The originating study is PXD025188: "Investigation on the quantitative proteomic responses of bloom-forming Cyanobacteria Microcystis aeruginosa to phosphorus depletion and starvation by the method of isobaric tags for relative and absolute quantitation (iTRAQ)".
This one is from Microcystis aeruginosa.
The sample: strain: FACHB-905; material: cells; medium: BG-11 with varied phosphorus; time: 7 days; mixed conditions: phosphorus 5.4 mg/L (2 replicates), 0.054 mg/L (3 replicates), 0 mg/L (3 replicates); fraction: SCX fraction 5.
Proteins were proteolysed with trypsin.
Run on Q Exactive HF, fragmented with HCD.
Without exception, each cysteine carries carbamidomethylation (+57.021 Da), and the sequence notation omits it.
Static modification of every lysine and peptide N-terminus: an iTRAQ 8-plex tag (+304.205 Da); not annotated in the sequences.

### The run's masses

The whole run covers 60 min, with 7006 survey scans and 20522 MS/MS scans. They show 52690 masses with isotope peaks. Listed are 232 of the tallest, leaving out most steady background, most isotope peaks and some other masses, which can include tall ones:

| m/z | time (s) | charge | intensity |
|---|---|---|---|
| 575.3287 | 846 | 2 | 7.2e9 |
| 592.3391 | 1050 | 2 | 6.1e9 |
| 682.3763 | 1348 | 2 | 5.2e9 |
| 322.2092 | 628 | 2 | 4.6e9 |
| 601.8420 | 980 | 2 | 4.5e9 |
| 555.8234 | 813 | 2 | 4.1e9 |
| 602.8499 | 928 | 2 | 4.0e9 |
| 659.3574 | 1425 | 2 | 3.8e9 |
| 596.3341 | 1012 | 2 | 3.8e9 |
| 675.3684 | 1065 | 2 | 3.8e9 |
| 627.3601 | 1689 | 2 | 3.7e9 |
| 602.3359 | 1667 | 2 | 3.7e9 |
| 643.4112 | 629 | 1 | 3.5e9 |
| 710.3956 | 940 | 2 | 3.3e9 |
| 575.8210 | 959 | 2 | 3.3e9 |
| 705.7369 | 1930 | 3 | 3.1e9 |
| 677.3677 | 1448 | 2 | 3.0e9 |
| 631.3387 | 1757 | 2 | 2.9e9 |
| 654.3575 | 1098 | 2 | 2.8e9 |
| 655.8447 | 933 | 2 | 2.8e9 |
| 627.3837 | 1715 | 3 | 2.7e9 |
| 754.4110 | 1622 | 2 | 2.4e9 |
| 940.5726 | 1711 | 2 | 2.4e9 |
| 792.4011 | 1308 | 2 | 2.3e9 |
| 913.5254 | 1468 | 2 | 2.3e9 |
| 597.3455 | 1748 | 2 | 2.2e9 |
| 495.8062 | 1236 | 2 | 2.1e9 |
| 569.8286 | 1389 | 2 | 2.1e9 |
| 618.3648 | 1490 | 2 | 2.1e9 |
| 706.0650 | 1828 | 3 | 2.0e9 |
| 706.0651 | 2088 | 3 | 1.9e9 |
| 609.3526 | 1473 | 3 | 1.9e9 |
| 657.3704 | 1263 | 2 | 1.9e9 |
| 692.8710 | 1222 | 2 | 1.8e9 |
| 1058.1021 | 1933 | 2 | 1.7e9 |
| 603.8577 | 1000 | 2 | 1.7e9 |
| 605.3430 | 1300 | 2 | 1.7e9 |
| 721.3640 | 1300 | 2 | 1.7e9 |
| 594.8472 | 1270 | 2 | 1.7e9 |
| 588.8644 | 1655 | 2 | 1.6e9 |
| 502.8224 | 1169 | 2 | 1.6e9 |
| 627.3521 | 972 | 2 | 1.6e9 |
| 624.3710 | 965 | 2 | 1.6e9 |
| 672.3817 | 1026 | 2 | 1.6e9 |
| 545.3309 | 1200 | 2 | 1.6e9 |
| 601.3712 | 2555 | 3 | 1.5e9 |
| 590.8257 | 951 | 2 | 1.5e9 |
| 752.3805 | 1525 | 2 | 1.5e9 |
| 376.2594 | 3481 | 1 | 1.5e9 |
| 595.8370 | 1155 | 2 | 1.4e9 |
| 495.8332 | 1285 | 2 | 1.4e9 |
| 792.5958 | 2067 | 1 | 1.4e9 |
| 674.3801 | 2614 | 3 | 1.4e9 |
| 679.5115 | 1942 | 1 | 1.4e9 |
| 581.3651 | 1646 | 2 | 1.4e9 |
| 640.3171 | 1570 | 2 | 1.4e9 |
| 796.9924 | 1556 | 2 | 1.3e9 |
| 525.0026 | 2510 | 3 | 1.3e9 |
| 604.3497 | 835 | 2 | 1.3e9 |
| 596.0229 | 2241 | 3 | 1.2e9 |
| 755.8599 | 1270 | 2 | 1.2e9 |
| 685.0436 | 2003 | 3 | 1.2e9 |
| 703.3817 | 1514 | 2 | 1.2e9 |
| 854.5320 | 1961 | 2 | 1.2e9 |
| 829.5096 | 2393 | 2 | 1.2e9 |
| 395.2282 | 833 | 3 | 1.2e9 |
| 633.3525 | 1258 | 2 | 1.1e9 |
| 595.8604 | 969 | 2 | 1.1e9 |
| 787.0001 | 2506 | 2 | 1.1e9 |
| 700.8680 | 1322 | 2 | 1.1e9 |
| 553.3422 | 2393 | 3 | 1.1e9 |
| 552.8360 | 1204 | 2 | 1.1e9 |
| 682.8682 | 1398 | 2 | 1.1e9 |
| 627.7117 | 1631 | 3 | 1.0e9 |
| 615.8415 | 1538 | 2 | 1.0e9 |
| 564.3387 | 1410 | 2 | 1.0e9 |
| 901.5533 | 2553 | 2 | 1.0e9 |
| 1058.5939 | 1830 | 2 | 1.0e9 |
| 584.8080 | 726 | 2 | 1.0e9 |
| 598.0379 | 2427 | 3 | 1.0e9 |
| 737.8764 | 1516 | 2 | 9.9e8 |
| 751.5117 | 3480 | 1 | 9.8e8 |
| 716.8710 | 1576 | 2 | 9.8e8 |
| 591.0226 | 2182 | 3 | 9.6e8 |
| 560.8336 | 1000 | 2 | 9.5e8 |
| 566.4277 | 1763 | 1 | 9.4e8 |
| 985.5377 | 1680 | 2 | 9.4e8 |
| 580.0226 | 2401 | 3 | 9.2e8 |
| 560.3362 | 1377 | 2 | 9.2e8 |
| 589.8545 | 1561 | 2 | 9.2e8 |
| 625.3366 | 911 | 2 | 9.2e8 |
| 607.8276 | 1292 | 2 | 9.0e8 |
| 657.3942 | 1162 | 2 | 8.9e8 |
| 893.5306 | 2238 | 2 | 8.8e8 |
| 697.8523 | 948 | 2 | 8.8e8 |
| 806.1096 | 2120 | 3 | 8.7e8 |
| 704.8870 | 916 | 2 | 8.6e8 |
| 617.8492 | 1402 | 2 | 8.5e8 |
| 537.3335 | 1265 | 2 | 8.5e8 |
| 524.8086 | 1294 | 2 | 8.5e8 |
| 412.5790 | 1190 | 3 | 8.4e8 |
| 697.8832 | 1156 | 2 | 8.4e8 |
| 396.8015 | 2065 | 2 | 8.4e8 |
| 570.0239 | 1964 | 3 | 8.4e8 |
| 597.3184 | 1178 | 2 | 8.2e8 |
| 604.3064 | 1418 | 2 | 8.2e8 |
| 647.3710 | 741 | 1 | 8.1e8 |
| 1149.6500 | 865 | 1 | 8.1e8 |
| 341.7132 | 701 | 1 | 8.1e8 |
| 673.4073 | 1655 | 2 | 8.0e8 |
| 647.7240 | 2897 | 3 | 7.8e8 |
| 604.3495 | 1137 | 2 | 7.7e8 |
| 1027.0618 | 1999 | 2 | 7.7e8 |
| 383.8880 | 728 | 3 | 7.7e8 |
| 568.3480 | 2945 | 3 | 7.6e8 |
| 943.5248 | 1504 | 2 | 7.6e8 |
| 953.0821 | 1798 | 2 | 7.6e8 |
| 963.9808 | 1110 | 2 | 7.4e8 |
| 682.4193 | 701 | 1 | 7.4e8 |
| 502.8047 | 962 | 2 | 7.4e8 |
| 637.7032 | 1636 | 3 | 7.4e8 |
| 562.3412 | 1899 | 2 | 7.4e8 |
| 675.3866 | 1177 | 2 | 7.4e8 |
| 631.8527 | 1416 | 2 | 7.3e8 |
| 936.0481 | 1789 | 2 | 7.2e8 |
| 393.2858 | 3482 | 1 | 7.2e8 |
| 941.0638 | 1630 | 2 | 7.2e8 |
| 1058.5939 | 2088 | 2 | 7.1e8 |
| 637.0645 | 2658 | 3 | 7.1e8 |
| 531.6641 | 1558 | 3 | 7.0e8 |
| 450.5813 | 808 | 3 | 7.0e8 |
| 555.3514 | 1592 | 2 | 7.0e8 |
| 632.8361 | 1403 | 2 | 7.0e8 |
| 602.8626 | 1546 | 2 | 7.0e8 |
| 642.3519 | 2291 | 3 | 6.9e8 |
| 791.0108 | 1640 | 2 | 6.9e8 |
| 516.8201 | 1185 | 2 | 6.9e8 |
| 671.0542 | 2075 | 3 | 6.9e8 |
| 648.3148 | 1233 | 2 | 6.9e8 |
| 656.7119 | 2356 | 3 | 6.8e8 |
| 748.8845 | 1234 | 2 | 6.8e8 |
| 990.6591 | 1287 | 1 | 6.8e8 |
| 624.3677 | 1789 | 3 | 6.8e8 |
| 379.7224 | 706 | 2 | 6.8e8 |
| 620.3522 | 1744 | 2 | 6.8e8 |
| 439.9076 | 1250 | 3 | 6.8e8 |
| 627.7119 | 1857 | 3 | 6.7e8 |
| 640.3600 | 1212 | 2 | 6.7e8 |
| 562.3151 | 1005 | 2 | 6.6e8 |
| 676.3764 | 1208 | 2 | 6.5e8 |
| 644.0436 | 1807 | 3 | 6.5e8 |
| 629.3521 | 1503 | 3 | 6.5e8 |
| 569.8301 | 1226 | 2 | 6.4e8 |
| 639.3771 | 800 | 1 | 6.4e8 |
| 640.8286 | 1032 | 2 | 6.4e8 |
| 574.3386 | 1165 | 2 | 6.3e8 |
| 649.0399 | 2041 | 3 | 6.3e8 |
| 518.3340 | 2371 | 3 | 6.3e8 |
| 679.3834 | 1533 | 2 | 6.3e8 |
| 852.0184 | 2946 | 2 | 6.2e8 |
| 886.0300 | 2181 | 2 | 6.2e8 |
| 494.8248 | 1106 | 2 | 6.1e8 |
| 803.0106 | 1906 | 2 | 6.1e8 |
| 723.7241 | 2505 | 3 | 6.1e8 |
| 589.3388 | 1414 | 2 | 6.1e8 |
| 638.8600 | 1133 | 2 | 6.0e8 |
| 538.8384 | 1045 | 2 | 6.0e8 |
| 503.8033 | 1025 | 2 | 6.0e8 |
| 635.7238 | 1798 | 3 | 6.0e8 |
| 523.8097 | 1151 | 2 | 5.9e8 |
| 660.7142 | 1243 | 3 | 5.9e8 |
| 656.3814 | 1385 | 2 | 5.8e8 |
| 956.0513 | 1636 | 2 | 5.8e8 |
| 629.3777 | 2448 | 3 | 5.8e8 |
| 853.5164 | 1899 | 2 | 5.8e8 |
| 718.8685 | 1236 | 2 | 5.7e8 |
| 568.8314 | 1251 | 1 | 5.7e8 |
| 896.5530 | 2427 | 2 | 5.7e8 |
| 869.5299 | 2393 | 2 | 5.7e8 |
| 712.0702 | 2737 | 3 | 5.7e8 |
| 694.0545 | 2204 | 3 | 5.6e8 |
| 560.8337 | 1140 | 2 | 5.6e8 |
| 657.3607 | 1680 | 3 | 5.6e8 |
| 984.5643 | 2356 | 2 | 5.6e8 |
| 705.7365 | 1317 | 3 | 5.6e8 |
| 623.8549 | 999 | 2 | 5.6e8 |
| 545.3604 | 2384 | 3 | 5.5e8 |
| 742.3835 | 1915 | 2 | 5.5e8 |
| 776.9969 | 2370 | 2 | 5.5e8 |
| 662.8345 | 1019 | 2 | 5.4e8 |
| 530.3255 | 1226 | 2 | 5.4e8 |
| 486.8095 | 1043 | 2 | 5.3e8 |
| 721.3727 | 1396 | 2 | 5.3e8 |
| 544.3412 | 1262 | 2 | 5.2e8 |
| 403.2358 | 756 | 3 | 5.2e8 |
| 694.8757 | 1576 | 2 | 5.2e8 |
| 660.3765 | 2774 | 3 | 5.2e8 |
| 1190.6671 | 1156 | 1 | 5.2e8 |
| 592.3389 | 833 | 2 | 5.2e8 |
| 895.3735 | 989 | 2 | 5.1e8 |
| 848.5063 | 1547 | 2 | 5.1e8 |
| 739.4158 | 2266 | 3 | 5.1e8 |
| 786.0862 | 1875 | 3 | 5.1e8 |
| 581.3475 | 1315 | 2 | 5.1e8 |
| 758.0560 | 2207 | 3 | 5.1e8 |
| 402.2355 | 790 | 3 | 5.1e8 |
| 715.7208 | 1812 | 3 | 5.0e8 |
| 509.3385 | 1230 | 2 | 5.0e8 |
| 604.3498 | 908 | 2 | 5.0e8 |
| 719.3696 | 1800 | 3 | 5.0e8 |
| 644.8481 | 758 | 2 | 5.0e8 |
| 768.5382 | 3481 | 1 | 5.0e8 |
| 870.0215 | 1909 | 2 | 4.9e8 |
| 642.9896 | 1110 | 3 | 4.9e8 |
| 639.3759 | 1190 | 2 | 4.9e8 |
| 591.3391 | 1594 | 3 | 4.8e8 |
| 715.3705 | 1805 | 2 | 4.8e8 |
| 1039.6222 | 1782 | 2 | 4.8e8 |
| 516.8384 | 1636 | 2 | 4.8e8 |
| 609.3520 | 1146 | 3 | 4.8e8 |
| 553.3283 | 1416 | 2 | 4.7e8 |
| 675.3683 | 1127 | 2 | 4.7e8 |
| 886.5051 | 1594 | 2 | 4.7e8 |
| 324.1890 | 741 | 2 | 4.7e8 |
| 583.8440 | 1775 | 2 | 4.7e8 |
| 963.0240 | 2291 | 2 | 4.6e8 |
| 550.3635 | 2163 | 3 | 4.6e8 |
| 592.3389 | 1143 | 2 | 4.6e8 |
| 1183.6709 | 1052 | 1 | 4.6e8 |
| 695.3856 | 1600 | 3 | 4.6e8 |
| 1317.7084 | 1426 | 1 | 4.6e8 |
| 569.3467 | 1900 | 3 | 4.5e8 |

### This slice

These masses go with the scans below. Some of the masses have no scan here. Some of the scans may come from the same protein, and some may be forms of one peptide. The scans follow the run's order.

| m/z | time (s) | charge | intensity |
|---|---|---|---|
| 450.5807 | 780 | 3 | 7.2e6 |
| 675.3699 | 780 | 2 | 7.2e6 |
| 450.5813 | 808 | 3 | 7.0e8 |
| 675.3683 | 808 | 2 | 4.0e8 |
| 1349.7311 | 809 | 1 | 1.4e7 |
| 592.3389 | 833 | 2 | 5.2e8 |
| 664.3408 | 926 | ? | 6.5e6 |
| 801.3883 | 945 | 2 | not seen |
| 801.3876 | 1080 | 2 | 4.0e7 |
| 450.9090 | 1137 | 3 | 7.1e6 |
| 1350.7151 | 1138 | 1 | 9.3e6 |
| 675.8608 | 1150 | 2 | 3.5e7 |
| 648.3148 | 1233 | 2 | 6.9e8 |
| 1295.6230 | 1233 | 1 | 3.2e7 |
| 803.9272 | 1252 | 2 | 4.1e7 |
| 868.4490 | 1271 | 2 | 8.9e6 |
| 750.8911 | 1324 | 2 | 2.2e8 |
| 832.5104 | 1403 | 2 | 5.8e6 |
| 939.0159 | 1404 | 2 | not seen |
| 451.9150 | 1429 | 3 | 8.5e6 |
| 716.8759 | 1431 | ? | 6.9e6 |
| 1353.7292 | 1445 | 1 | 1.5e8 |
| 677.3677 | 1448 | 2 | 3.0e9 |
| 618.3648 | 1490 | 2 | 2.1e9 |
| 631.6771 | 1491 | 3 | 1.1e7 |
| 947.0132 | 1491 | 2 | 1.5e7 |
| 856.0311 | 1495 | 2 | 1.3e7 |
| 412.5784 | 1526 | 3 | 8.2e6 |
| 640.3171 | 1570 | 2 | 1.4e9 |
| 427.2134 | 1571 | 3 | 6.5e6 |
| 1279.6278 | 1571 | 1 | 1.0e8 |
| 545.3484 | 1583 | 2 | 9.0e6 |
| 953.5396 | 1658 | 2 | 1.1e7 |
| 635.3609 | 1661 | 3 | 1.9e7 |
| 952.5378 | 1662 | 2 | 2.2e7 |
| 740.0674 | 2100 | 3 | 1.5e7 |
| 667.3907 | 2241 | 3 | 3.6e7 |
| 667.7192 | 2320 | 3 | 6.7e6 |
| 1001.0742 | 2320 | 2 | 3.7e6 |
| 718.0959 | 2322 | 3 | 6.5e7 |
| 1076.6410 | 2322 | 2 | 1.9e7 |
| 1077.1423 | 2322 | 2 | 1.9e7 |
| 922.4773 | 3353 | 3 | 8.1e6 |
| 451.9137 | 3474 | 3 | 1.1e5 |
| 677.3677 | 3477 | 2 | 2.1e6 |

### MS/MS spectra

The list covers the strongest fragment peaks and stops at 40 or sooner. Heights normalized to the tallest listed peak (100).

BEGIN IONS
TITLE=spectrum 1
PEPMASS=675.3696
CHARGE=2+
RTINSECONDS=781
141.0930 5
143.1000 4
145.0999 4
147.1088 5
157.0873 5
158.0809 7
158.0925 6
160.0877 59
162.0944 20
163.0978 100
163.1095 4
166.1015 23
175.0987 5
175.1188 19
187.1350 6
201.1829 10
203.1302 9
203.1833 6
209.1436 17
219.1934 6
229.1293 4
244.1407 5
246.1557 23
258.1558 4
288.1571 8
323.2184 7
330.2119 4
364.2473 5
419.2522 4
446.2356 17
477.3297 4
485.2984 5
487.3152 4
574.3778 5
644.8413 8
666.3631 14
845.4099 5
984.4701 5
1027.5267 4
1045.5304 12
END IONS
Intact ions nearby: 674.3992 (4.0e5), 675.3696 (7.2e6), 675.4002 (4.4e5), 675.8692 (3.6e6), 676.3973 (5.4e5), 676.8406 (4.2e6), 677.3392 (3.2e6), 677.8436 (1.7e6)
Putative IDs:
#1 SIVNADAEAR (90%)
From: Allophycocyanin alpha chain (apcA, B0JRU9)
Peaks accounted for:
ion	m/z
y1 +R	175.1188
y2 +A	246.1557
y4 +AE	446.2356
y8	845.4099
y1-NH3	158.0925
y2-NH3	229.1293
b2-H2O	487.3152
a1	364.2473
a2	477.3297
p-H2O 2+	666.3631

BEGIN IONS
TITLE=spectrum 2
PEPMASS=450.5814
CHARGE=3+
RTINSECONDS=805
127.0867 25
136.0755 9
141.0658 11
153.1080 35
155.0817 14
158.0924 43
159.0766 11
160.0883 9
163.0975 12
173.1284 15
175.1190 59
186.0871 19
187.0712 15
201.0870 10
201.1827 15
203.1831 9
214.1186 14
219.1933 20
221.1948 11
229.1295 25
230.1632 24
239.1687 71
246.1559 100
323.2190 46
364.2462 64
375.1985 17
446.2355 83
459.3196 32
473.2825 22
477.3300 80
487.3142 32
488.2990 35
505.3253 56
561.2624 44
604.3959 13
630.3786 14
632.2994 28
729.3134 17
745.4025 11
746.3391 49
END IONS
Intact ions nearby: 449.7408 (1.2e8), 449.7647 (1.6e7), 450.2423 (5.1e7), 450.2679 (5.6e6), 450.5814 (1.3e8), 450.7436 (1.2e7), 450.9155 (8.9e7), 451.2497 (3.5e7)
The same neutral mass as scan 1, at another charge and at about the same time. Shared peaks include scan 1's y1, y2 and y4.
Putative IDs:
#1 SIVNADAEAR (99%)
From: Allophycocyanin alpha chain (apcA, B0JRU9)
Peaks accounted for:
ion	m/z
y1 +R	175.1190
y2 +A	246.1559
y3 +E	375.1985
y4 +A	446.2355
y5 +D	561.2624
y6 +A	632.2994
y7 +N	746.3391
b2 +SI	505.3253
b3 +V	604.3959
y1-NH3	158.0924
y2-NH3	229.1295
y7-NH3	729.3134
b2-H2O	487.3142
a1	364.2462
a2	477.3300
int AD-CO	159.0766
int NA	186.0871
int AD	187.0712
int AE	201.0870
int VN	214.1186

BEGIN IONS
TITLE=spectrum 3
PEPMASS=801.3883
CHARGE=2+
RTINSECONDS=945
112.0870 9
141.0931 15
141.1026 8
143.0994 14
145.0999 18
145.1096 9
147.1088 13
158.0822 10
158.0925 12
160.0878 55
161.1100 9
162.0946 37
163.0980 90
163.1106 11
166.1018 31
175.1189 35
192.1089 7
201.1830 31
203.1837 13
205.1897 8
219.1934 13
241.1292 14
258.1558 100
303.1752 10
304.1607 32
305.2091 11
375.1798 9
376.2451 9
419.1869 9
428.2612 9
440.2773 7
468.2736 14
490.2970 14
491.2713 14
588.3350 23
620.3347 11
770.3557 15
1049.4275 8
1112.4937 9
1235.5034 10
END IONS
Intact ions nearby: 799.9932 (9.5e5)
Putative IDs:
#1 YGDDGNADITTR (90%)
From: Ferredoxin--nitrite reductase (nirA, B0JWI3)
Peaks accounted for:
ion	m/z
y1 +R	175.1189
y4 +ITT	490.2970
b1 +Y	468.2736
b8	1112.4937
y1-NH3	158.0925
y2-H2O	258.1558
a1	440.2773
immonium R-NH3	112.0870

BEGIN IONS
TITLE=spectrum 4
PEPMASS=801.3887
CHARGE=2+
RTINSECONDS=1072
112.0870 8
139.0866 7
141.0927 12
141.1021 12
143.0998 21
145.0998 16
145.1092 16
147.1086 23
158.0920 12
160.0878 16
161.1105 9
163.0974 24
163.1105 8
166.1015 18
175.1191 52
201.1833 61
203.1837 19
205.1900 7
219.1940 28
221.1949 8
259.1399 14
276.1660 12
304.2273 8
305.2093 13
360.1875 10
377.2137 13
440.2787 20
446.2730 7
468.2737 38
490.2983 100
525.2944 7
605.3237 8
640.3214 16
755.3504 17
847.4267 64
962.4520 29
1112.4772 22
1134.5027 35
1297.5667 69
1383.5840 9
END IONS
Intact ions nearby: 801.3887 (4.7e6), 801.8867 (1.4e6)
Same precursor as scan 3, but 2 min later. Recurring here: that scan's b1, b8, y1 and y4.
Putative IDs:
#1 YGDDGNADITTR (99%)
From: Ferredoxin--nitrite reductase (nirA, B0JWI3)
Peaks accounted for:
ion	m/z
y1 +R	175.1191
y2 +T	276.1660
y3 +T	377.2137
y4 +I	490.2983
y5 +D	605.3237
y8 +GNA	847.4267
y9 +D	962.4520
y11 +GD	1134.5027
b1 +Y	468.2737
b2 +G	525.2944
b3 +D	640.3214
b4 +D	755.3504
b8	1112.4772
y1-NH3	158.0920
y2-NH3	259.1399
y3-NH3	360.1875
a1	440.2787
immonium R-NH3	112.0870
whole tag	305.2093

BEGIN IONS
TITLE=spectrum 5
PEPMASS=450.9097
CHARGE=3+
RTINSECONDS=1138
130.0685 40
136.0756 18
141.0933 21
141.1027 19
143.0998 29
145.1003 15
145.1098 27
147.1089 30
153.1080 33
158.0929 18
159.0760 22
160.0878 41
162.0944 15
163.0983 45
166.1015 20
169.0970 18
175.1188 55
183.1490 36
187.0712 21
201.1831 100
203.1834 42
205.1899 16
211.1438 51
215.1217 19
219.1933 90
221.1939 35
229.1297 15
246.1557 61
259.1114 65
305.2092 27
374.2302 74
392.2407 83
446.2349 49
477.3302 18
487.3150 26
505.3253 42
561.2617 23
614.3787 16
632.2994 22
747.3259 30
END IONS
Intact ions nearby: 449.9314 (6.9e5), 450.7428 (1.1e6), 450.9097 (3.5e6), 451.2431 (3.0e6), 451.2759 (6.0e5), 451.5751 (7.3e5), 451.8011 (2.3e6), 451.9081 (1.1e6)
Relative to scan 1, this peptide measures about 0.98 Da heavier. Shared peaks include scan 1's y1, y2 and y4.
Putative IDs:
#1 SIVN[+0.9840]ADAEAR (99%)
From: Allophycocyanin alpha chain (apcA, B0JRU9)
Peaks accounted for:
ion	m/z
y1 +R	175.1188
y2 +A	246.1557
y4 +AE	446.2349
y5 +D	561.2617
y6 +A	632.2994
y7 +N[+0.9840]	747.3259
b1 +S	392.2407
b2 +I	505.3253
y1-NH3	158.0929
y2-NH3	229.1297
b2-H2O	487.3150
a2	477.3302

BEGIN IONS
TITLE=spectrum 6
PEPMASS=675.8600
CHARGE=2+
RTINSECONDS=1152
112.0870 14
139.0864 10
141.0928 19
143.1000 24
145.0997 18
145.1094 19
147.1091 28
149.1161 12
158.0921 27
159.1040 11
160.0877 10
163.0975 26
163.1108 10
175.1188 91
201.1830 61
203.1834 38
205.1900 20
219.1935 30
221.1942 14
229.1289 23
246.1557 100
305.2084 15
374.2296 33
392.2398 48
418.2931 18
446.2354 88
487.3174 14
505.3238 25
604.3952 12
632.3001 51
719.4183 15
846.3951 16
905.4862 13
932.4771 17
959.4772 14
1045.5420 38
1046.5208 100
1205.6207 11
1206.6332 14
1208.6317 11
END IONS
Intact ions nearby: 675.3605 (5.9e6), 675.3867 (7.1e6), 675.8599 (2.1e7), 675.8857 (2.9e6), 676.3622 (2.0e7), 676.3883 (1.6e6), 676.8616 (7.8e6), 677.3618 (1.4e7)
Same neutral mass as scan 5, at another charge and at about the same time. The peaks in common include that scan's b1, b2, y1, y2, y4 and y6.
Putative IDs:
#1 SIVN[+0.9840]ADAEAR (99%)
From: Allophycocyanin alpha chain (apcA, B0JRU9)
Peaks accounted for:
ion	m/z
y1 +R	175.1188
y2 +A	246.1557
y4 +AE	446.2354
y6 +AD	632.3001
y8 +VN[+0.9840]	846.3951
y9 +I	959.4772
b1 +S	392.2398
b2 +I	505.3238
b3 +V	604.3952
b4 +N[+0.9840]	719.4183
b6 +AD	905.4862
y1-NH3	158.0921
y2-NH3	229.1289
b2-H2O	487.3174
immonium R-NH3	112.0870

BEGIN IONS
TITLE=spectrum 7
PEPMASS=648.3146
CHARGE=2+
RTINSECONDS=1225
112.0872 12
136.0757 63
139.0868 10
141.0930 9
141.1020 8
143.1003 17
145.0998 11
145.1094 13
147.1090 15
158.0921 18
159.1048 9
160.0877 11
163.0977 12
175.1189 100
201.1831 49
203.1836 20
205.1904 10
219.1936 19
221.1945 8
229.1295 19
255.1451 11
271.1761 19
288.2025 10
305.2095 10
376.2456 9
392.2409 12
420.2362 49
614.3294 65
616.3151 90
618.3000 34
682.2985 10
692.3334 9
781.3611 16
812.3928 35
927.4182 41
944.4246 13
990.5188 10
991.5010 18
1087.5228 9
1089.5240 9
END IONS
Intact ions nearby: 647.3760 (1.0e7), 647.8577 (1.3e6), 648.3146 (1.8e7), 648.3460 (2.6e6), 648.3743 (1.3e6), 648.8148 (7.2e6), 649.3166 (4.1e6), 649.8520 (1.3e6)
Putative IDs:
#1 DM[+15.9949]DYYLR (99%)
From: Allophycocyanin alpha chain (apcA, B0JRU9)
Peaks accounted for:
ion	m/z
y1 +R	175.1189
y2 +L	288.2025
y4 +YY	614.3294
b1 +D	420.2362
b3 +M[+15.9949]D	682.2985
y1-NH3	158.0921
y2-NH3	271.1761
y6-CH4SO	812.3928
b3-CH4SO	618.3000
b4-CH4SO	781.3611
b5-CH4SO	944.4246
a1	392.2409
p-CH4SO 2+	616.3151
immonium R-NH3	112.0872
immonium Y	136.0757
whole tag	305.2095

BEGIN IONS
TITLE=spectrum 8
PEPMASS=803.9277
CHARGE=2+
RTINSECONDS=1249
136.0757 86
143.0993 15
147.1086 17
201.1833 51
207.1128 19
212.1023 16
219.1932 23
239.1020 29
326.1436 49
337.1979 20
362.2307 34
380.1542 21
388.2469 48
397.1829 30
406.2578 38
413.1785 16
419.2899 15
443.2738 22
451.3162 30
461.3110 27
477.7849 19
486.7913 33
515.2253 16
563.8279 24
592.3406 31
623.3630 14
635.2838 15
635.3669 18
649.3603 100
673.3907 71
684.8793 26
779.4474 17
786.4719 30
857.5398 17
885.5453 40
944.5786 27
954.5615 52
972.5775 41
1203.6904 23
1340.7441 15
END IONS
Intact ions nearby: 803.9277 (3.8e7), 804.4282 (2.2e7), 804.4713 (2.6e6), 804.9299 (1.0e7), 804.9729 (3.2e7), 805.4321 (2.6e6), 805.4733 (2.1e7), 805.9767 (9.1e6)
Putative IDs:
#1 RPDIVSPGGNAYG (99%)
From: Allophycocyanin alpha chain (apcA, B0JRU9)
Peaks accounted for:
ion	m/z
y2 +YG	239.1020
y7	635.2838
b1 +R	461.3110
b3 +PD	673.3907
b4 +I	786.4719
b5 +V	885.5453
b6 +S	972.5775
b6 2+	486.7913
b8 2+ +PG	563.8279
b9 2+ +G	592.3406
b10 2+ +N	649.3603
b11 2+ +A	684.8793
b6-H2O	954.5615
b6-H2O 2+	477.7849
a6	944.5786
int PGG	212.1023
int PGGN	326.1436
int PGGNA	397.1829
immonium Y	136.0757

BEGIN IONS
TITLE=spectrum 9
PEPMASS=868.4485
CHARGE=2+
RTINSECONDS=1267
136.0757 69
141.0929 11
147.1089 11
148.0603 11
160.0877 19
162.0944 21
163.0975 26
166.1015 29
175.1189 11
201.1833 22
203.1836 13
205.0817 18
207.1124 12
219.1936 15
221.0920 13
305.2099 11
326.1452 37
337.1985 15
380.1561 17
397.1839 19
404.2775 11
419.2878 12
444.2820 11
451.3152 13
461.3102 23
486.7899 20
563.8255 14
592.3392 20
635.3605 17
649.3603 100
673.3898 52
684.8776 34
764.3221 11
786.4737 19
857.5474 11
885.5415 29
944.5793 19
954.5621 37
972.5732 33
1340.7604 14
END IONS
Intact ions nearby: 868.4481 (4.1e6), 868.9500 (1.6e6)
Against scan 8, this peptide measures about 129.04 Da heavier. Recurring here: that scan's b3, b4, b5, b6, b8 2+, b9 2+, b10 2+ and b11 2+. Moved by the same mass: that scan's y7 to 764.3221 (y8 here).
Putative IDs:
#1 RPDIVSPGGNAYGE (99%)
From: Allophycocyanin alpha chain (apcA, B0JRU9)
Peaks accounted for:
ion	m/z
y1 +E	148.0603
y2 +G	205.0817
y8	764.3221
b1 +R	461.3102
b3 +PD	673.3898
b4 +I	786.4737
b5 +V	885.5415
b6 +S	972.5732
b8 2+ +PG	563.8255
b9 2+ +G	592.3392
b10 2+ +N	649.3603
b11 2+ +A	684.8776
b6-H2O	954.5621
a5	857.5474
a6	944.5793
int YG	221.0920
int PGGN	326.1452
int PGGNA	397.1839
immonium Y	136.0757
whole tag	305.2099

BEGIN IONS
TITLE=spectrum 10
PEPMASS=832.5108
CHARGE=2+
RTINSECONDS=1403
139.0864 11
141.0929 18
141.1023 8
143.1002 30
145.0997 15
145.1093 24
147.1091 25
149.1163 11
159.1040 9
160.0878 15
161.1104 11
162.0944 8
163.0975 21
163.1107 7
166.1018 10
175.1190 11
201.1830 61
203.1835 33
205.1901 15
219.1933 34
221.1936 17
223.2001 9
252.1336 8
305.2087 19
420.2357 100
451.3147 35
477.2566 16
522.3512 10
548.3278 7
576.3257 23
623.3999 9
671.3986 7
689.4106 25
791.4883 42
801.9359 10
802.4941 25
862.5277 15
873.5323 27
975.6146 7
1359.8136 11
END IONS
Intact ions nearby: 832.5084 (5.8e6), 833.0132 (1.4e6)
Putative IDs:
#1 N[+0.9840]GVLLAPATAK (99%)
From: FAD dependent oxidoreductase (MAE_32100, B0JLK8)
Peaks accounted for:
ion	m/z
y1 +K	451.3147
y2 +A	522.3512
y3 +T	623.3999
y5 +PA	791.4883
y6 +A	862.5277
y7 +L	975.6146
b1 +N[+0.9840]	420.2357
b2 +G	477.2566
b3 +V	576.3257
b4 +L	689.4106
b5 +L	802.4941
b6 +A	873.5323
b4-H2O	671.3986
a3	548.3278
whole tag	305.2087

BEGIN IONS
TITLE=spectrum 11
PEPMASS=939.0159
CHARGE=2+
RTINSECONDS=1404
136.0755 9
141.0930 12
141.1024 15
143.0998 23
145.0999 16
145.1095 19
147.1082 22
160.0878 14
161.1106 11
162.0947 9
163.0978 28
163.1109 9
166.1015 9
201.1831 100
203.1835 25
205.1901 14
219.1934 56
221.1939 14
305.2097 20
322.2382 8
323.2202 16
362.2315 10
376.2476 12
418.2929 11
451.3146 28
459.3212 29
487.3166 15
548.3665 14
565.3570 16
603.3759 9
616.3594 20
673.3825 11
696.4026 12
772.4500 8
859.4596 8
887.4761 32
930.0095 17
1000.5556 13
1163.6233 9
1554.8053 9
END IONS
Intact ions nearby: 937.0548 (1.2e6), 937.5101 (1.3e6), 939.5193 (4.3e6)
Putative IDs:
#1 TVEGVDLYMGGK (90%)
From: Ferredoxin--nitrite reductase (nirA, B0JWI3)
Peaks accounted for:
ion	m/z
y1 +K	451.3146
y3 +GG	565.3570
y4 +M	696.4026
y5 +Y	859.4596
b2-H2O	487.3166
b3-H2O	616.3594
b4-H2O	673.3825
b5-H2O	772.4500
b6-H2O	887.4761
b7-H2O	1000.5556
b8-H2O	1163.6233
p-H2O 2+	930.0095
immonium Y	136.0755

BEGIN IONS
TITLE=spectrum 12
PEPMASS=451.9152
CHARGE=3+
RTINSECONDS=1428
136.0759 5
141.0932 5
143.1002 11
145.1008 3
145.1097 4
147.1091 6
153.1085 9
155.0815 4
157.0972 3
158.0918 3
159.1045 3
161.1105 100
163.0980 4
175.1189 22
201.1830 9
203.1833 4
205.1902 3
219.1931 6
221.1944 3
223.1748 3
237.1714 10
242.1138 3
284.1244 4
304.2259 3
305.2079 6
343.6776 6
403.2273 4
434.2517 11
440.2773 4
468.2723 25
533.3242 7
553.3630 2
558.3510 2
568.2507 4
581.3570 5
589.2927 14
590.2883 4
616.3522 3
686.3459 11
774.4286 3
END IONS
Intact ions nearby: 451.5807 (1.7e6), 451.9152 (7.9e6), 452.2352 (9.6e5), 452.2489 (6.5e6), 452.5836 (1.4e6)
Putative IDs:
#1 YLSPGELDR (99%)
From: Allophycocyanin alpha chain (apcA, B0JRU9)
Peaks accounted for:
ion	m/z
y1 +R	175.1189
y3 +LD	403.2273
y5 +GE	589.2927
y6 +P	686.3459
y6 2+	343.6776
b1 +Y	468.2723
b2 +L	581.3570
y1-NH3	158.0918
a1	440.2773
a2	553.3630
int SPG	242.1138
int PGE	284.1244
immonium Y	136.0759

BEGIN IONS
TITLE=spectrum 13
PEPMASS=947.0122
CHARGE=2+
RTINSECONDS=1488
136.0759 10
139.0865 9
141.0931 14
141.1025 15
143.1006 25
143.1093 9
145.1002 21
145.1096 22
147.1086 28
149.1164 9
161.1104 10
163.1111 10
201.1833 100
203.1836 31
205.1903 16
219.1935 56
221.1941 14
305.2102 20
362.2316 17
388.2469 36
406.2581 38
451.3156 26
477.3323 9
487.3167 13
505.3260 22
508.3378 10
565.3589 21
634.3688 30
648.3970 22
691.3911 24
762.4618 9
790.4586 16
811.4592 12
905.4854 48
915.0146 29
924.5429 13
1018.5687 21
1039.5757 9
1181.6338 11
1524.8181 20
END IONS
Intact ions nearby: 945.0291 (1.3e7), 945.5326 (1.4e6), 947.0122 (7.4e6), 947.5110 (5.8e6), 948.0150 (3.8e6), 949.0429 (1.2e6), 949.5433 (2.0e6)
Putative IDs:
#1 TVEGVDLYM[+15.9949]GGK (99%)
From: Ferredoxin--nitrite reductase (nirA, B0JWI3)
Peaks accounted for:
ion	m/z
y1 +K	451.3156
y2 +G	508.3378
y3 +G	565.3589
b1 +T	406.2581
b2 +V	505.3260
b3 +E	634.3688
b4 +G	691.3911
b5 +V	790.4586
b6 +D	905.4854
b7 +L	1018.5687
b8 +Y	1181.6338
y4-CH4SO	648.3970
y5-CH4SO	811.4592
y6-CH4SO	924.5429
y7-CH4SO	1039.5757
b2-H2O	487.3167
a2	477.3323
a5	762.4618
p-CH4SO 2+	915.0146
immonium Y	136.0759
whole tag	305.2102

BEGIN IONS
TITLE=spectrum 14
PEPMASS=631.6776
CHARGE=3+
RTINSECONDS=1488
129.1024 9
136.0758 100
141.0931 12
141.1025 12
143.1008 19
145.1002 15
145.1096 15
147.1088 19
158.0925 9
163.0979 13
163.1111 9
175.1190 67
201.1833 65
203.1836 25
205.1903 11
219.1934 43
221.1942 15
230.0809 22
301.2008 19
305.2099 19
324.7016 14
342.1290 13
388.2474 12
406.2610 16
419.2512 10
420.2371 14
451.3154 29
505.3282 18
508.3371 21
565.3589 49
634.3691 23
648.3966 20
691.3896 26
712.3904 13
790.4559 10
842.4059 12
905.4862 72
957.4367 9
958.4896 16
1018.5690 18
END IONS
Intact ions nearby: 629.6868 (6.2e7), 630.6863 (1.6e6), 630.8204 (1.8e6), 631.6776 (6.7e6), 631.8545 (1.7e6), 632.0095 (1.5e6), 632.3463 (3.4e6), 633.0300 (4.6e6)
Same neutral mass as scan 13, at another charge and at about the same time. The peaks in common include scan 13's b3, b4, b5, b6, b7, y1, y2 and y3.
Putative IDs:
#1 TVEGVDLYM[+15.9949]GGK (99%)
From: Ferredoxin--nitrite reductase (nirA, B0JWI3)
Peaks accounted for:
ion	m/z
y1 +K	451.3154
y2 +G	508.3371
y3 +G	565.3589
y4 +M[+15.9949]	712.3904
b1 +T	406.2610
b2 +V	505.3282
b3 +E	634.3691
b4 +G	691.3896
b5 +V	790.4559
b6 +D	905.4862
b7 +L	1018.5690
y4-CH4SO	648.3966
immonium Y	136.0758
whole tag	305.2099

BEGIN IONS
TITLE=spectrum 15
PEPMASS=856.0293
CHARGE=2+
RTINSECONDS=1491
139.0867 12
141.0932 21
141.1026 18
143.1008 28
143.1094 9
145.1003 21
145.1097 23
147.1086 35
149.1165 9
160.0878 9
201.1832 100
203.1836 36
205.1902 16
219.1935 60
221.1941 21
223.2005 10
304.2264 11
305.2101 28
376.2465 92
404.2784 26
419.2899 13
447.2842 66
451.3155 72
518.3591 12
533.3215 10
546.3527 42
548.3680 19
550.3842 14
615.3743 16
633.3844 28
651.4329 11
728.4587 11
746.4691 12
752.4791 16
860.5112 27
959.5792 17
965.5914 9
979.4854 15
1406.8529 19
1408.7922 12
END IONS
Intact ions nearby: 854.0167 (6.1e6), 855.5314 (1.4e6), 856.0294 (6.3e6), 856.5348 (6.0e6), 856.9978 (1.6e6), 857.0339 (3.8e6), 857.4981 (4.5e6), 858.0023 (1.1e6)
Putative IDs:
#1 AAVSINVTTVK (99%)
From: Co-chaperonin GroES (groES, B0JUI1)
Peaks accounted for:
ion	m/z
y1 +K	451.3155
y2 +V	550.3842
y3 +T	651.4329
y4 +T	752.4791
y6 +NV	965.5914
b1 +A	376.2465
b2 +A	447.2842
b3 +V	546.3527
b4 +S	633.3844
b5 +I	746.4691
b6 +N	860.5112
b7 +V	959.5792
b4-H2O	615.3743
b5-H2O	728.4587
a2	419.2899
a3	518.3591
whole tag	305.2101

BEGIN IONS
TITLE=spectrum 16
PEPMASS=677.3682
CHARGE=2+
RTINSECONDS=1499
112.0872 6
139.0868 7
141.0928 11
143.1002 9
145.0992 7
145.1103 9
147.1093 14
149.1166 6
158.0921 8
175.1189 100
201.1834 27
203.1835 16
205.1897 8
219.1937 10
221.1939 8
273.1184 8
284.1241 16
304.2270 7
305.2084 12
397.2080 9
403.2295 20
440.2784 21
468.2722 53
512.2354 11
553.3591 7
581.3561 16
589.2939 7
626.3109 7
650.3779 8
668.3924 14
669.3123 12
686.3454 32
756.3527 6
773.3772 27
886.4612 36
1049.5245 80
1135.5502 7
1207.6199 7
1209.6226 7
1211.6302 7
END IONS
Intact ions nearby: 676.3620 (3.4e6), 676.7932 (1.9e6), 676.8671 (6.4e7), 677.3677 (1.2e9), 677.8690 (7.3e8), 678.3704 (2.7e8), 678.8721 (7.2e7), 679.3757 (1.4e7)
The same neutral mass as scan 12, in a different charge state. Recurring here: that scan's b1, b2, y1, y3, y5 and y6.
Putative IDs:
#1 YLSPGELDR (99%)
From: Allophycocyanin alpha chain (apcA, B0JRU9)
Peaks accounted for:
ion	m/z
y1 +R	175.1189
y3 +LD	403.2295
y5 +GE	589.2939
y6 +P	686.3454
y7 +S	773.3772
y8 +L	886.4612
b1 +Y	468.2722
b2 +L	581.3561
b3 +S	668.3924
y1-NH3	158.0921
y2-NH3	273.1184
y6-NH3	669.3123
y7-NH3	756.3527
b3-H2O	650.3779
a1	440.2784
a2	553.3591
int PGE	284.1241
int PGEL	397.2080
int PGELD	512.2354
immonium R-NH3	112.0872

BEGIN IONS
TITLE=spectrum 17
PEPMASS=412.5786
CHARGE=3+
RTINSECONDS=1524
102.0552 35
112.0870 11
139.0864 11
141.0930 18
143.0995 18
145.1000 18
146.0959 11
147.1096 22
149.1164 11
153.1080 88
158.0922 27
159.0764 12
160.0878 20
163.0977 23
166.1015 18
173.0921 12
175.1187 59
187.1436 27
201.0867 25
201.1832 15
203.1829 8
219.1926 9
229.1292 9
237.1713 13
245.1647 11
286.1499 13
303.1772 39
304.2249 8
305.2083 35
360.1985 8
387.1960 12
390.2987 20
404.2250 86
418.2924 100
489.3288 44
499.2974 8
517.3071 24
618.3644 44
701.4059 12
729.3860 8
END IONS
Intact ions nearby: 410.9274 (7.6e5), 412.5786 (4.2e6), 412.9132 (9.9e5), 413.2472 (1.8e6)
Putative IDs:
#1 IAETLTGAR (99%)
From: Allophycocyanin alpha chain (apcA, B0JRU9)
Peaks accounted for:
ion	m/z
y1 +R	175.1187
y3 +GA	303.1772
y4 +T	404.2250
y5 +L	517.3071
b1 +I	418.2924
b2 +A	489.3288
b3 +E	618.3644
y1-NH3	158.0922
y2-NH3	229.1292
y3-NH3	286.1499
y4-NH3	387.1960
y5-H2O	499.2974
y7-H2O	729.3860
b4-H2O	701.4059
a1	390.2987
int TG	159.0764
int AE-CO	173.0921
int AE	201.0867
immonium E	102.0552
immonium R-NH3	112.0870

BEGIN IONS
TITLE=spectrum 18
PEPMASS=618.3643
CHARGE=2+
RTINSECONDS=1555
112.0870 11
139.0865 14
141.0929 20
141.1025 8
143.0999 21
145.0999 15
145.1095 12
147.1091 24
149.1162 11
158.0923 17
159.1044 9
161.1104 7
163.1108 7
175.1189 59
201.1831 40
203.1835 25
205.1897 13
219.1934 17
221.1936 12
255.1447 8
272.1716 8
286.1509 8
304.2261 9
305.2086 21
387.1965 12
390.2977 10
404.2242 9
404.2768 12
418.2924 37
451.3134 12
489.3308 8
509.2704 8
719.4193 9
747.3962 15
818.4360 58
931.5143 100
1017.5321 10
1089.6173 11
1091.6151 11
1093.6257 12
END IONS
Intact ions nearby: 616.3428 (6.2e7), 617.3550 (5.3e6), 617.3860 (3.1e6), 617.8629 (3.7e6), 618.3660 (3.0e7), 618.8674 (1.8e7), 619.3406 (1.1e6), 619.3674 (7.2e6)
The same neutral mass as scan 17, in a different charge state. Recurring here: scan 17's b1, b2, y1 and y4.
Putative IDs:
#1 IAETLTGAR (99%)
From: Allophycocyanin alpha chain (apcA, B0JRU9)
Peaks accounted for:
ion	m/z
y1 +R	175.1189
y4 +TGA	404.2242
y7 +ETL	747.3962
y8 +A	818.4360
b1 +I	418.2924
b2 +A	489.3308
b4 +ET	719.4193
y1-NH3	158.0923
y3-NH3	286.1509
y4-NH3	387.1965
a1	390.2977
immonium R-NH3	112.0870
whole tag	305.2086

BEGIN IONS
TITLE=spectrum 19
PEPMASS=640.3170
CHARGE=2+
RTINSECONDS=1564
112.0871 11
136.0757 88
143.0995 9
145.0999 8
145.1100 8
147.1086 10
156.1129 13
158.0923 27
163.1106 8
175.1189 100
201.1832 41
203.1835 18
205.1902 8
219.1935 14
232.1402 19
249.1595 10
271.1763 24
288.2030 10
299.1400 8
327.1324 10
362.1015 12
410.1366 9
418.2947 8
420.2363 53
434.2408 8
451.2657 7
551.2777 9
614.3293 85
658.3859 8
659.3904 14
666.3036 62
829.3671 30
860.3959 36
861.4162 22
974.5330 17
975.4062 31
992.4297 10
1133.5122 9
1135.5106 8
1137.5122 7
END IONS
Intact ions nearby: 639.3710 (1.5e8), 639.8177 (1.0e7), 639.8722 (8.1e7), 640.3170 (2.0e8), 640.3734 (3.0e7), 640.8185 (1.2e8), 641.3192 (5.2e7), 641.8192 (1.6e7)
Relative to scan 7, the neutral mass is about 16.00 Da lighter. The peaks in common include that scan's b1, y1, y2 and y4. Shifted by that mass: scan 7's b3 to 666.3036.
Putative IDs:
#1 DMDYYLR (99%)
From: Allophycocyanin alpha chain (apcA, B0JRU9)
Peaks accounted for:
ion	m/z
y1 +R	175.1189
y2 +L	288.2030
y3 +Y	451.2657
y4 +Y	614.3293
y6 +MD	860.3959
b1 +D	420.2363
b2 +M	551.2777
b3 +D	666.3036
b4 +Y	829.3671
b5 +Y	992.4297
y1-NH3	158.0923
y2-NH3	271.1763
y3-NH3	434.2408
int YY-CO	299.1400
int YY	327.1324
int MDY	410.1366
immonium R-NH3	112.0871
immonium Y	136.0757

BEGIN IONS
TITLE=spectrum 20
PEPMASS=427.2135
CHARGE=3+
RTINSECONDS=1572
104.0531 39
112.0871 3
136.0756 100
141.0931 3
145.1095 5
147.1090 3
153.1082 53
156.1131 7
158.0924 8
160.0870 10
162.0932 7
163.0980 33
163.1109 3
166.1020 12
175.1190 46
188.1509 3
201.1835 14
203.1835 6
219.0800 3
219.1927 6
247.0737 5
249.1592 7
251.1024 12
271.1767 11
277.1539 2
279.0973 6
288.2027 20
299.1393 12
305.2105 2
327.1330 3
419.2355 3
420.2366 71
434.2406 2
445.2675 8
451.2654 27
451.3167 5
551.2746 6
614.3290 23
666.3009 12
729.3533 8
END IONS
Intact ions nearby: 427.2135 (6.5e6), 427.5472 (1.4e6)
Same neutral mass as scan 19, at another charge and at about the same time. Recurring here: scan 19's b1, b2, b3, y1, y2, y3 and y4.
Putative IDs:
#1 DMDYYLR (99%)
From: Allophycocyanin alpha chain (apcA, B0JRU9)
Peaks accounted for:
ion	m/z
y1 +R	175.1190
y2 +L	288.2027
y3 +Y	451.2654
y4 +Y	614.3290
y5 +D	729.3533
b1 +D	420.2366
b2 +M	551.2746
b3 +D	666.3009
y1-NH3	158.0924
y2-NH3	271.1767
y3-NH3	434.2406
int MD-CO	219.0800
int MD	247.0737
int YL-CO	249.1592
int DY-CO	251.1024
int YL	277.1539
int DY	279.0973
int YY-CO	299.1393
int YY	327.1330
immonium M	104.0531
immonium R-NH3	112.0871
immonium Y	136.0756
whole tag	305.2105

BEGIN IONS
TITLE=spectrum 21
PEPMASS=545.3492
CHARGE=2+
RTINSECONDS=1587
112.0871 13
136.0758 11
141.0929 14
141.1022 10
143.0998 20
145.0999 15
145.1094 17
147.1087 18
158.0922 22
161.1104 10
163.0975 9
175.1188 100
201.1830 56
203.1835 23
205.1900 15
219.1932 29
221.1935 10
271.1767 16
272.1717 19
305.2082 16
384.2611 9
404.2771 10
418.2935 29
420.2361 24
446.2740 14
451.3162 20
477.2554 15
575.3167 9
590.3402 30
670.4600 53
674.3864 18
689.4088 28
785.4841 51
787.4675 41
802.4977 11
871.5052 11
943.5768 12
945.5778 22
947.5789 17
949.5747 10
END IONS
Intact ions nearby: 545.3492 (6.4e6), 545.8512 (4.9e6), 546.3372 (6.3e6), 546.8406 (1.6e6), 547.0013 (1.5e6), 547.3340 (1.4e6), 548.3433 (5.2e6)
Putative IDs:
#1 DGIVLLR (85%)
From: FAD dependent oxidoreductase (MAE_32100, B0JLK8)
Peaks accounted for:
ion	m/z
y1 +R	175.1188
y6	670.4600
b1 +D	420.2361
b2 +G	477.2554
b3 +I	590.3402
b4 +V	689.4088
b5 +L	802.4977
y1-NH3	158.0922
y2-NH3	271.1767
y3-NH3	384.2611
immonium R-NH3	112.0871
whole tag	305.2082

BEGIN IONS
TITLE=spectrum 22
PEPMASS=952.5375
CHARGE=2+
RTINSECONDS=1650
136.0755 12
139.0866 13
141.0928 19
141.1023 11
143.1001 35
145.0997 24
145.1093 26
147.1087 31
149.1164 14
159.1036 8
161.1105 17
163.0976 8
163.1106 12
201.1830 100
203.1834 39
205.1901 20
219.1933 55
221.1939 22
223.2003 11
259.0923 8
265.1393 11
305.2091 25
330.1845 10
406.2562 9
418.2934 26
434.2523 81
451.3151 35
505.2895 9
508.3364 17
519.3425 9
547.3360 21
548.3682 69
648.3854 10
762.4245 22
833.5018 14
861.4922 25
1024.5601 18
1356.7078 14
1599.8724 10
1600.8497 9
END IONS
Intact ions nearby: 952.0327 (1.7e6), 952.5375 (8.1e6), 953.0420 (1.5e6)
Putative IDs:
#1 ELTGGVYFGQPK (99%)
From: 3-isopropylmalate dehydrogenase (leuB, B0JFP8)
Peaks accounted for:
ion	m/z
y1 +K	451.3151
y2 +P	548.3682
b1 +E	434.2523
b2 +L	547.3360
b3 +T	648.3854
b5 +GG	762.4245
b6 +V	861.4922
b7 +Y	1024.5601
b10 +FGQ	1356.7078
a1	406.2562
a2	519.3425
a6	833.5018
immonium Y	136.0755
whole tag	305.2091

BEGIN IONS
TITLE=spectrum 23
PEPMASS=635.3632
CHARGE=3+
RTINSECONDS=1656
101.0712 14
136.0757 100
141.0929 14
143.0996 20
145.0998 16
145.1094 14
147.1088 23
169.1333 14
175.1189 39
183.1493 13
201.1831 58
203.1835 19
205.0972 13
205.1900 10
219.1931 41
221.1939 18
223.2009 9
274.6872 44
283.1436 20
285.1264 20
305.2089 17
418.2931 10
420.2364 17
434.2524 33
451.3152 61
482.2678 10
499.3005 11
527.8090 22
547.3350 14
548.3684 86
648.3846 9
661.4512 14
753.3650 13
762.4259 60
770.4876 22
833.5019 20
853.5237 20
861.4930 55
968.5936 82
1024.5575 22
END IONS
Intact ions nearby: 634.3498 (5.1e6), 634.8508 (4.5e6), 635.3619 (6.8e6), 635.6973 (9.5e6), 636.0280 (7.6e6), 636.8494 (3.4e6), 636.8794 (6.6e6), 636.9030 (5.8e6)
Same neutral mass as scan 22, in a different charge state and at about the same time. Recurring here: that scan's b1, b2, b3, b5, b6, b7, y1 and y2.
Putative IDs:
#1 ELTGGVYFGQPK (99%)
From: 3-isopropylmalate dehydrogenase (leuB, B0JFP8)
Peaks accounted for:
ion	m/z
y1 +K	451.3152
y2 +P	548.3684
y2 2+	274.6872
b1 +E	434.2524
b2 +L	547.3350
b3 +T	648.3846
b5 +GG	762.4259
b6 +V	861.4930
b7 +Y	1024.5575
a6	833.5019
int FG	205.0972
immonium Q	101.0712
immonium Y	136.0757
whole tag	305.2089

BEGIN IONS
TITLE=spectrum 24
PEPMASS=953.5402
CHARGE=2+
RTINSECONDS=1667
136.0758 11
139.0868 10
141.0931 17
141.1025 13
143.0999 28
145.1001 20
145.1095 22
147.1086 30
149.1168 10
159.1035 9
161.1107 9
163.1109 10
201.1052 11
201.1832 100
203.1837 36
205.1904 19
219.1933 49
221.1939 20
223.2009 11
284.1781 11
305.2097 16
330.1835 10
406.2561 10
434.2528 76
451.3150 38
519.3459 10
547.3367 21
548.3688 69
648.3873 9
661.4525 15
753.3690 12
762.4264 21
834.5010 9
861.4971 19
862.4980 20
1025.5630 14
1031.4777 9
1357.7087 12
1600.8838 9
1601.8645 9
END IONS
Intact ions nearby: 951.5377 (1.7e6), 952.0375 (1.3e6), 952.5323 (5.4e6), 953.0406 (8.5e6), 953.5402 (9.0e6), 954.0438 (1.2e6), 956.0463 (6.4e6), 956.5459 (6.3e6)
Putative IDs:
#1 ELTGGVYFGQPK selected as M+2 (95%)
From: 3-isopropylmalate dehydrogenase (leuB, B0JFP8)
Peaks accounted for:
ion	m/z
y1 +K	451.3150
y2 +P	548.3688
b1 +E	434.2528
b2 +L	547.3367
b3 +T	648.3873
b5 +GG	762.4264
b6 +V	861.4971
a1	406.2561
a2	519.3459
immonium Y	136.0758
whole tag	305.2097
b6 isotope	862.4980

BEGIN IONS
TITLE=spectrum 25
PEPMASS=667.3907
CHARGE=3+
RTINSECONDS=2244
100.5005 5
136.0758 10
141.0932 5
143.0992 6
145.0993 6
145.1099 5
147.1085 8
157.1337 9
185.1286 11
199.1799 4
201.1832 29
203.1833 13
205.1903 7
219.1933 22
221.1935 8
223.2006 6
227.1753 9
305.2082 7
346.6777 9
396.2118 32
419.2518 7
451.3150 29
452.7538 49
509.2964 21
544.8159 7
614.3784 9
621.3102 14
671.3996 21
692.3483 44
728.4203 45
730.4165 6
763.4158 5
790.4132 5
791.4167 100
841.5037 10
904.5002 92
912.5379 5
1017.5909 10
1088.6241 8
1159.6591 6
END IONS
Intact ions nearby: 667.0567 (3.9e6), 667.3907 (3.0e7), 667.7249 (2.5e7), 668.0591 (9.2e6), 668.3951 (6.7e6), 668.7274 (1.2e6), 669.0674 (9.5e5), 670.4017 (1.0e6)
Putative IDs:
#1 NSDAVLLAAIGGYK (99%)
From: 3-isopropylmalate dehydrogenase (leuB, B0JFP8)
Peaks accounted for:
ion	m/z
y1 +K	451.3150
y2 +Y	614.3784
y3 +G	671.3996
y4 +G	728.4203
y5 +I	841.5037
y6 +A	912.5379
b1 +N	419.2518
b3 +SD	621.3102
b4 +A	692.3483
b5 +V	791.4167
b6 +L	904.5002
b7 +L	1017.5909
b8 +A	1088.6241
b9 +A	1159.6591
a5	763.4158
int LA-CO	157.1337
int LA	185.1286
int LL-CO	199.1799
int LL	227.1753
immonium Y	136.0758

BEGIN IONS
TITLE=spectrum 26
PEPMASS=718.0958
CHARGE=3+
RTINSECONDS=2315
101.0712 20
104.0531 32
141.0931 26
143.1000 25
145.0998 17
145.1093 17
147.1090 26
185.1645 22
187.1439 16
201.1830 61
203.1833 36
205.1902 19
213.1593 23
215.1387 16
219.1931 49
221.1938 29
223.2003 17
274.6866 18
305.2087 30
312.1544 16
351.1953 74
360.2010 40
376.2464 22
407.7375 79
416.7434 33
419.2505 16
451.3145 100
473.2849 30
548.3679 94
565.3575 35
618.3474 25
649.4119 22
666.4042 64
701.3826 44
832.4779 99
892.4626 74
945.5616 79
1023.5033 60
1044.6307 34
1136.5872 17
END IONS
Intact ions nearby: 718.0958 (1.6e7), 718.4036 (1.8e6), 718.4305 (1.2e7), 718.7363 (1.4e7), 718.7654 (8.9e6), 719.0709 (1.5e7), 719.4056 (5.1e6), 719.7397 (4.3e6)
Putative IDs:
#1 ANQTIIVLDTLTNK (99%)
From: TPM domain-containing protein (MAE_21700, B0JFY7)
Peaks accounted for:
ion	m/z
y1 +K	451.3145
y2 +N	565.3575
y3 +T	666.4042
b1 +A	376.2464
b3 +NQ	618.3474
b5 +TI	832.4779
b6 +I	945.5616
b7 +V	1044.6307
b4-H2O	701.3826
immonium Q	101.0712
whole tag	305.2087

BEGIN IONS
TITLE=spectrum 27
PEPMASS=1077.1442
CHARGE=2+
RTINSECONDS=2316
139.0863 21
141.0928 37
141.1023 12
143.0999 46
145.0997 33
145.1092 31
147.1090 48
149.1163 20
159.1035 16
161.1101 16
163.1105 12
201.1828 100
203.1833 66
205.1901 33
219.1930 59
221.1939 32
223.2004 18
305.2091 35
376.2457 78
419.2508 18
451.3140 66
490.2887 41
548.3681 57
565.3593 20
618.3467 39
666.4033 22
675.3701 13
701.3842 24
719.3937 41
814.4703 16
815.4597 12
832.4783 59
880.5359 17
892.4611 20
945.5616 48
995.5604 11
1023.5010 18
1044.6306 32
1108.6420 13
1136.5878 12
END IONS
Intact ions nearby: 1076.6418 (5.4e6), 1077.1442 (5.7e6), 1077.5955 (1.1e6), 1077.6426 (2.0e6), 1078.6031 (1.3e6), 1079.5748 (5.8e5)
Putative IDs:
#1 ANQTIIVLDTLTNK selected as M+1 (99%)
From: TPM domain-containing protein (MAE_21700, B0JFY7)
Peaks accounted for:
ion	m/z
y1 +K	451.3140
y2 +N	565.3593
y3 +T	666.4033
y5 +TL	880.5359
y6 +D	995.5604
y7 +L	1108.6420
b1 +A	376.2457
b2 +N	490.2887
b3 +Q	618.3467
b4 +T	719.3937
b5 +I	832.4783
b6 +I	945.5616
b7 +V	1044.6306
b4-H2O	701.3842
b5-H2O	814.4703
whole tag	305.2091

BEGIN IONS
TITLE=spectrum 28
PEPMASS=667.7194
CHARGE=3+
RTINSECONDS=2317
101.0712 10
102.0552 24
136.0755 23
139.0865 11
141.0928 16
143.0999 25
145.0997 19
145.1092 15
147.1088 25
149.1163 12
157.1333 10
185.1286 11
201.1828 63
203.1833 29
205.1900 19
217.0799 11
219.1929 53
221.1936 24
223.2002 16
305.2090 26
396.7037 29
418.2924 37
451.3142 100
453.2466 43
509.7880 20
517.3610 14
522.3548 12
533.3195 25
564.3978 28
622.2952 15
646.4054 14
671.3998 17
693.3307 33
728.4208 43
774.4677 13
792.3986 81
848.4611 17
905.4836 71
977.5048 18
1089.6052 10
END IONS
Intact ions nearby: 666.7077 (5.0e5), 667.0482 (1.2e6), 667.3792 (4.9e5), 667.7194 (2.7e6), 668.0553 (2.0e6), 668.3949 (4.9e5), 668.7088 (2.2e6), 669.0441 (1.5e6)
Relative to scan 25, the neutral mass is about 0.99 Da heavier. The peaks in common include that scan's y1, y3 and y4. Shifted by that mass: that scan's b3 to 622.2952, b4 to 693.3307, b5 to 792.3986, b6 to 905.4836, b8 to 1089.6052.
Putative IDs:
#1 N[+0.9840]SDAVLLAAIGGYK (98%)
From: 3-isopropylmalate dehydrogenase (leuB, B0JFP8)
Peaks accounted for:
ion	m/z
y1 +K	451.3142
y3 +GY	671.3998
y4 +G	728.4208
b3 +N[+0.9840]SD	622.2952
b4 +A	693.3307
b5 +V	792.3986
b6 +L	905.4836
b8 +LA	1089.6052
immonium Y	136.0755
whole tag	305.2090

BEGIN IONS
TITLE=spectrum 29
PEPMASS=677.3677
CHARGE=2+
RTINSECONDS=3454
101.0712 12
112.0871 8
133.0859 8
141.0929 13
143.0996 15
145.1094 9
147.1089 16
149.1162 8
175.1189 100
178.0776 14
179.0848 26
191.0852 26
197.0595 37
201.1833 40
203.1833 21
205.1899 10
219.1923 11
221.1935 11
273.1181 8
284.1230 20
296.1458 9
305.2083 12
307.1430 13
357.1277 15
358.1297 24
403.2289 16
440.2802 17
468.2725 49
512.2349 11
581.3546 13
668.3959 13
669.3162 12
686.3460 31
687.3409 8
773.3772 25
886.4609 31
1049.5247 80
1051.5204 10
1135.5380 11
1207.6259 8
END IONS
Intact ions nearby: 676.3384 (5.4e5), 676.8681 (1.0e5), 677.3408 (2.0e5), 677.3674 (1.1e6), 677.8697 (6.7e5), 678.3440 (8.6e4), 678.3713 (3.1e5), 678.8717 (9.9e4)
The same precursor as scan 16, but 33 min later. Shared peaks include scan 16's b1, b2, b3, y1, y3, y6, y7 and y8.
Putative IDs:
#1 YLSPGELDR (99%)
From: Allophycocyanin alpha chain (apcA, B0JRU9)
Peaks accounted for:
ion	m/z
y1 +R	175.1189
y3 +LD	403.2289
y6 +PGE	686.3460
y7 +S	773.3772
y8 +L	886.4609
b1 +Y	468.2725
b2 +L	581.3546
b3 +S	668.3959
y2-NH3	273.1181
y6-NH3	669.3162
a1	440.2802
int PGE	284.1230
int PGELD	512.2349
immonium R-NH3	112.0871

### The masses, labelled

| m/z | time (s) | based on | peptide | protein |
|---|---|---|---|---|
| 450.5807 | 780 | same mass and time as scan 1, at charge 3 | SIVNADAEAR | apcA |
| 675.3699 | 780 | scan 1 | SIVNADAEAR | apcA |
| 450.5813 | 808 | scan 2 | SIVNADAEAR | apcA |
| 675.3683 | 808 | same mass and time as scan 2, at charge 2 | SIVNADAEAR | apcA |
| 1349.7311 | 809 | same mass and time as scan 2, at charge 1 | SIVNADAEAR | apcA |
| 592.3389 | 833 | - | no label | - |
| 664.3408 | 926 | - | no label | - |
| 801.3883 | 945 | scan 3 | YGDDGNADITTR | nirA |
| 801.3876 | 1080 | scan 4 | YGDDGNADITTR | nirA |
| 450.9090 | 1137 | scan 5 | SIVN[+0.9840]ADAEAR | apcA |
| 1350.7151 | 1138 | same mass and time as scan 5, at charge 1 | SIVN[+0.9840]ADAEAR | apcA |
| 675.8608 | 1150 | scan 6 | SIVN[+0.9840]ADAEAR | apcA |
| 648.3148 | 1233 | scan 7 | DM[+15.9949]DYYLR | apcA |
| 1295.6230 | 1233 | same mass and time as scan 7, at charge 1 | DM[+15.9949]DYYLR | apcA |
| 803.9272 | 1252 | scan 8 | RPDIVSPGGNAYG | apcA |
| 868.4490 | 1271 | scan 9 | RPDIVSPGGNAYGE | apcA |
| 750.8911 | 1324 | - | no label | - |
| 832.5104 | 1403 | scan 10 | N[+0.9840]GVLLAPATAK | FAD dependent oxidoreductase (B0JLK8) |
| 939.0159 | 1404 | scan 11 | TVEGVDLYMGGK | nirA |
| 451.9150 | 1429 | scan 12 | YLSPGELDR | apcA |
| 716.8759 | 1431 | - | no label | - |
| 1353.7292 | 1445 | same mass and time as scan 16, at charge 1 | YLSPGELDR | apcA |
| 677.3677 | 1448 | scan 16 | YLSPGELDR | apcA |
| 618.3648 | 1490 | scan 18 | IAETLTGAR | apcA |
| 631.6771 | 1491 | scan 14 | TVEGVDLYM[+15.9949]GGK | nirA |
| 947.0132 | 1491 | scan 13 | TVEGVDLYM[+15.9949]GGK | nirA |
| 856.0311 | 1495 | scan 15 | AAVSINVTTVK | groES |
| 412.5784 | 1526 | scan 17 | IAETLTGAR | apcA |
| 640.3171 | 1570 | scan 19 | DMDYYLR | apcA |
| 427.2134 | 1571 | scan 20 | DMDYYLR | apcA |
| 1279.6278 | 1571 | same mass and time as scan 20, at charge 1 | DMDYYLR | apcA |
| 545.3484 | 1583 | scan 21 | DGIVLLR | FAD dependent oxidoreductase (B0JLK8) |
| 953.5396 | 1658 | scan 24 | ELTGGVYFGQPK selected as M+2 | leuB |
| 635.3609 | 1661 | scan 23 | ELTGGVYFGQPK | leuB |
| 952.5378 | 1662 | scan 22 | ELTGGVYFGQPK | leuB |
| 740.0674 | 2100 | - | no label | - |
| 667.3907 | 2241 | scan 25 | NSDAVLLAAIGGYK | leuB |
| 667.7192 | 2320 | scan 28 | N[+0.9840]SDAVLLAAIGGYK | leuB |
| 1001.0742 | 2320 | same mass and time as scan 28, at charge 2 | N[+0.9840]SDAVLLAAIGGYK | leuB |
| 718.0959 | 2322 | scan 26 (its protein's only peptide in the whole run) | ANQTIIVLDTLTNK | TPM domain-containing protein (B0JFY7) (rests on one peptide) |
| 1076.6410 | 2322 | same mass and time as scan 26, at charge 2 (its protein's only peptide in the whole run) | ANQTIIVLDTLTNK | TPM domain-containing protein (B0JFY7) (rests on one peptide) |
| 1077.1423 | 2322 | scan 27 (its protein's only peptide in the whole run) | ANQTIIVLDTLTNK selected as M+1 | TPM domain-containing protein (B0JFY7) (rests on one peptide) |
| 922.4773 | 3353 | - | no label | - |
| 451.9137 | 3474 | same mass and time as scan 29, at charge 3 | YLSPGELDR | apcA |
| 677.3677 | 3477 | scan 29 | YLSPGELDR | apcA |

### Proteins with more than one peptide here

- Scans 1, 2, 5, 6, 7, 8, 9, 12, 16, 17, 18, 19, 20 and 29: 6 peptides of Allophycocyanin alpha chain (apcA, B0JRU9). These scans cover residues 7-25, 39-47, 62-75 and 84-90 of its 161 residues.
- Scans 3, 4, 11, 13 and 14: 2 peptides of Ferredoxin--nitrite reductase (nirA, B0JWI3). These scans cover residues 92-103 and 464-475 of its 513 residues.
- Scans 10 and 21: 2 peptides of FAD dependent oxidoreductase (MAE_32100, B0JLK8). These scans cover residues 91-97 and 347-357 of its 371 residues.
- Scans 22, 23, 24, 25 and 28: 2 peptides of 3-isopropylmalate dehydrogenase (leuB, B0JFP8). These scans cover residues 67-80 and 137-148 of its 361 residues.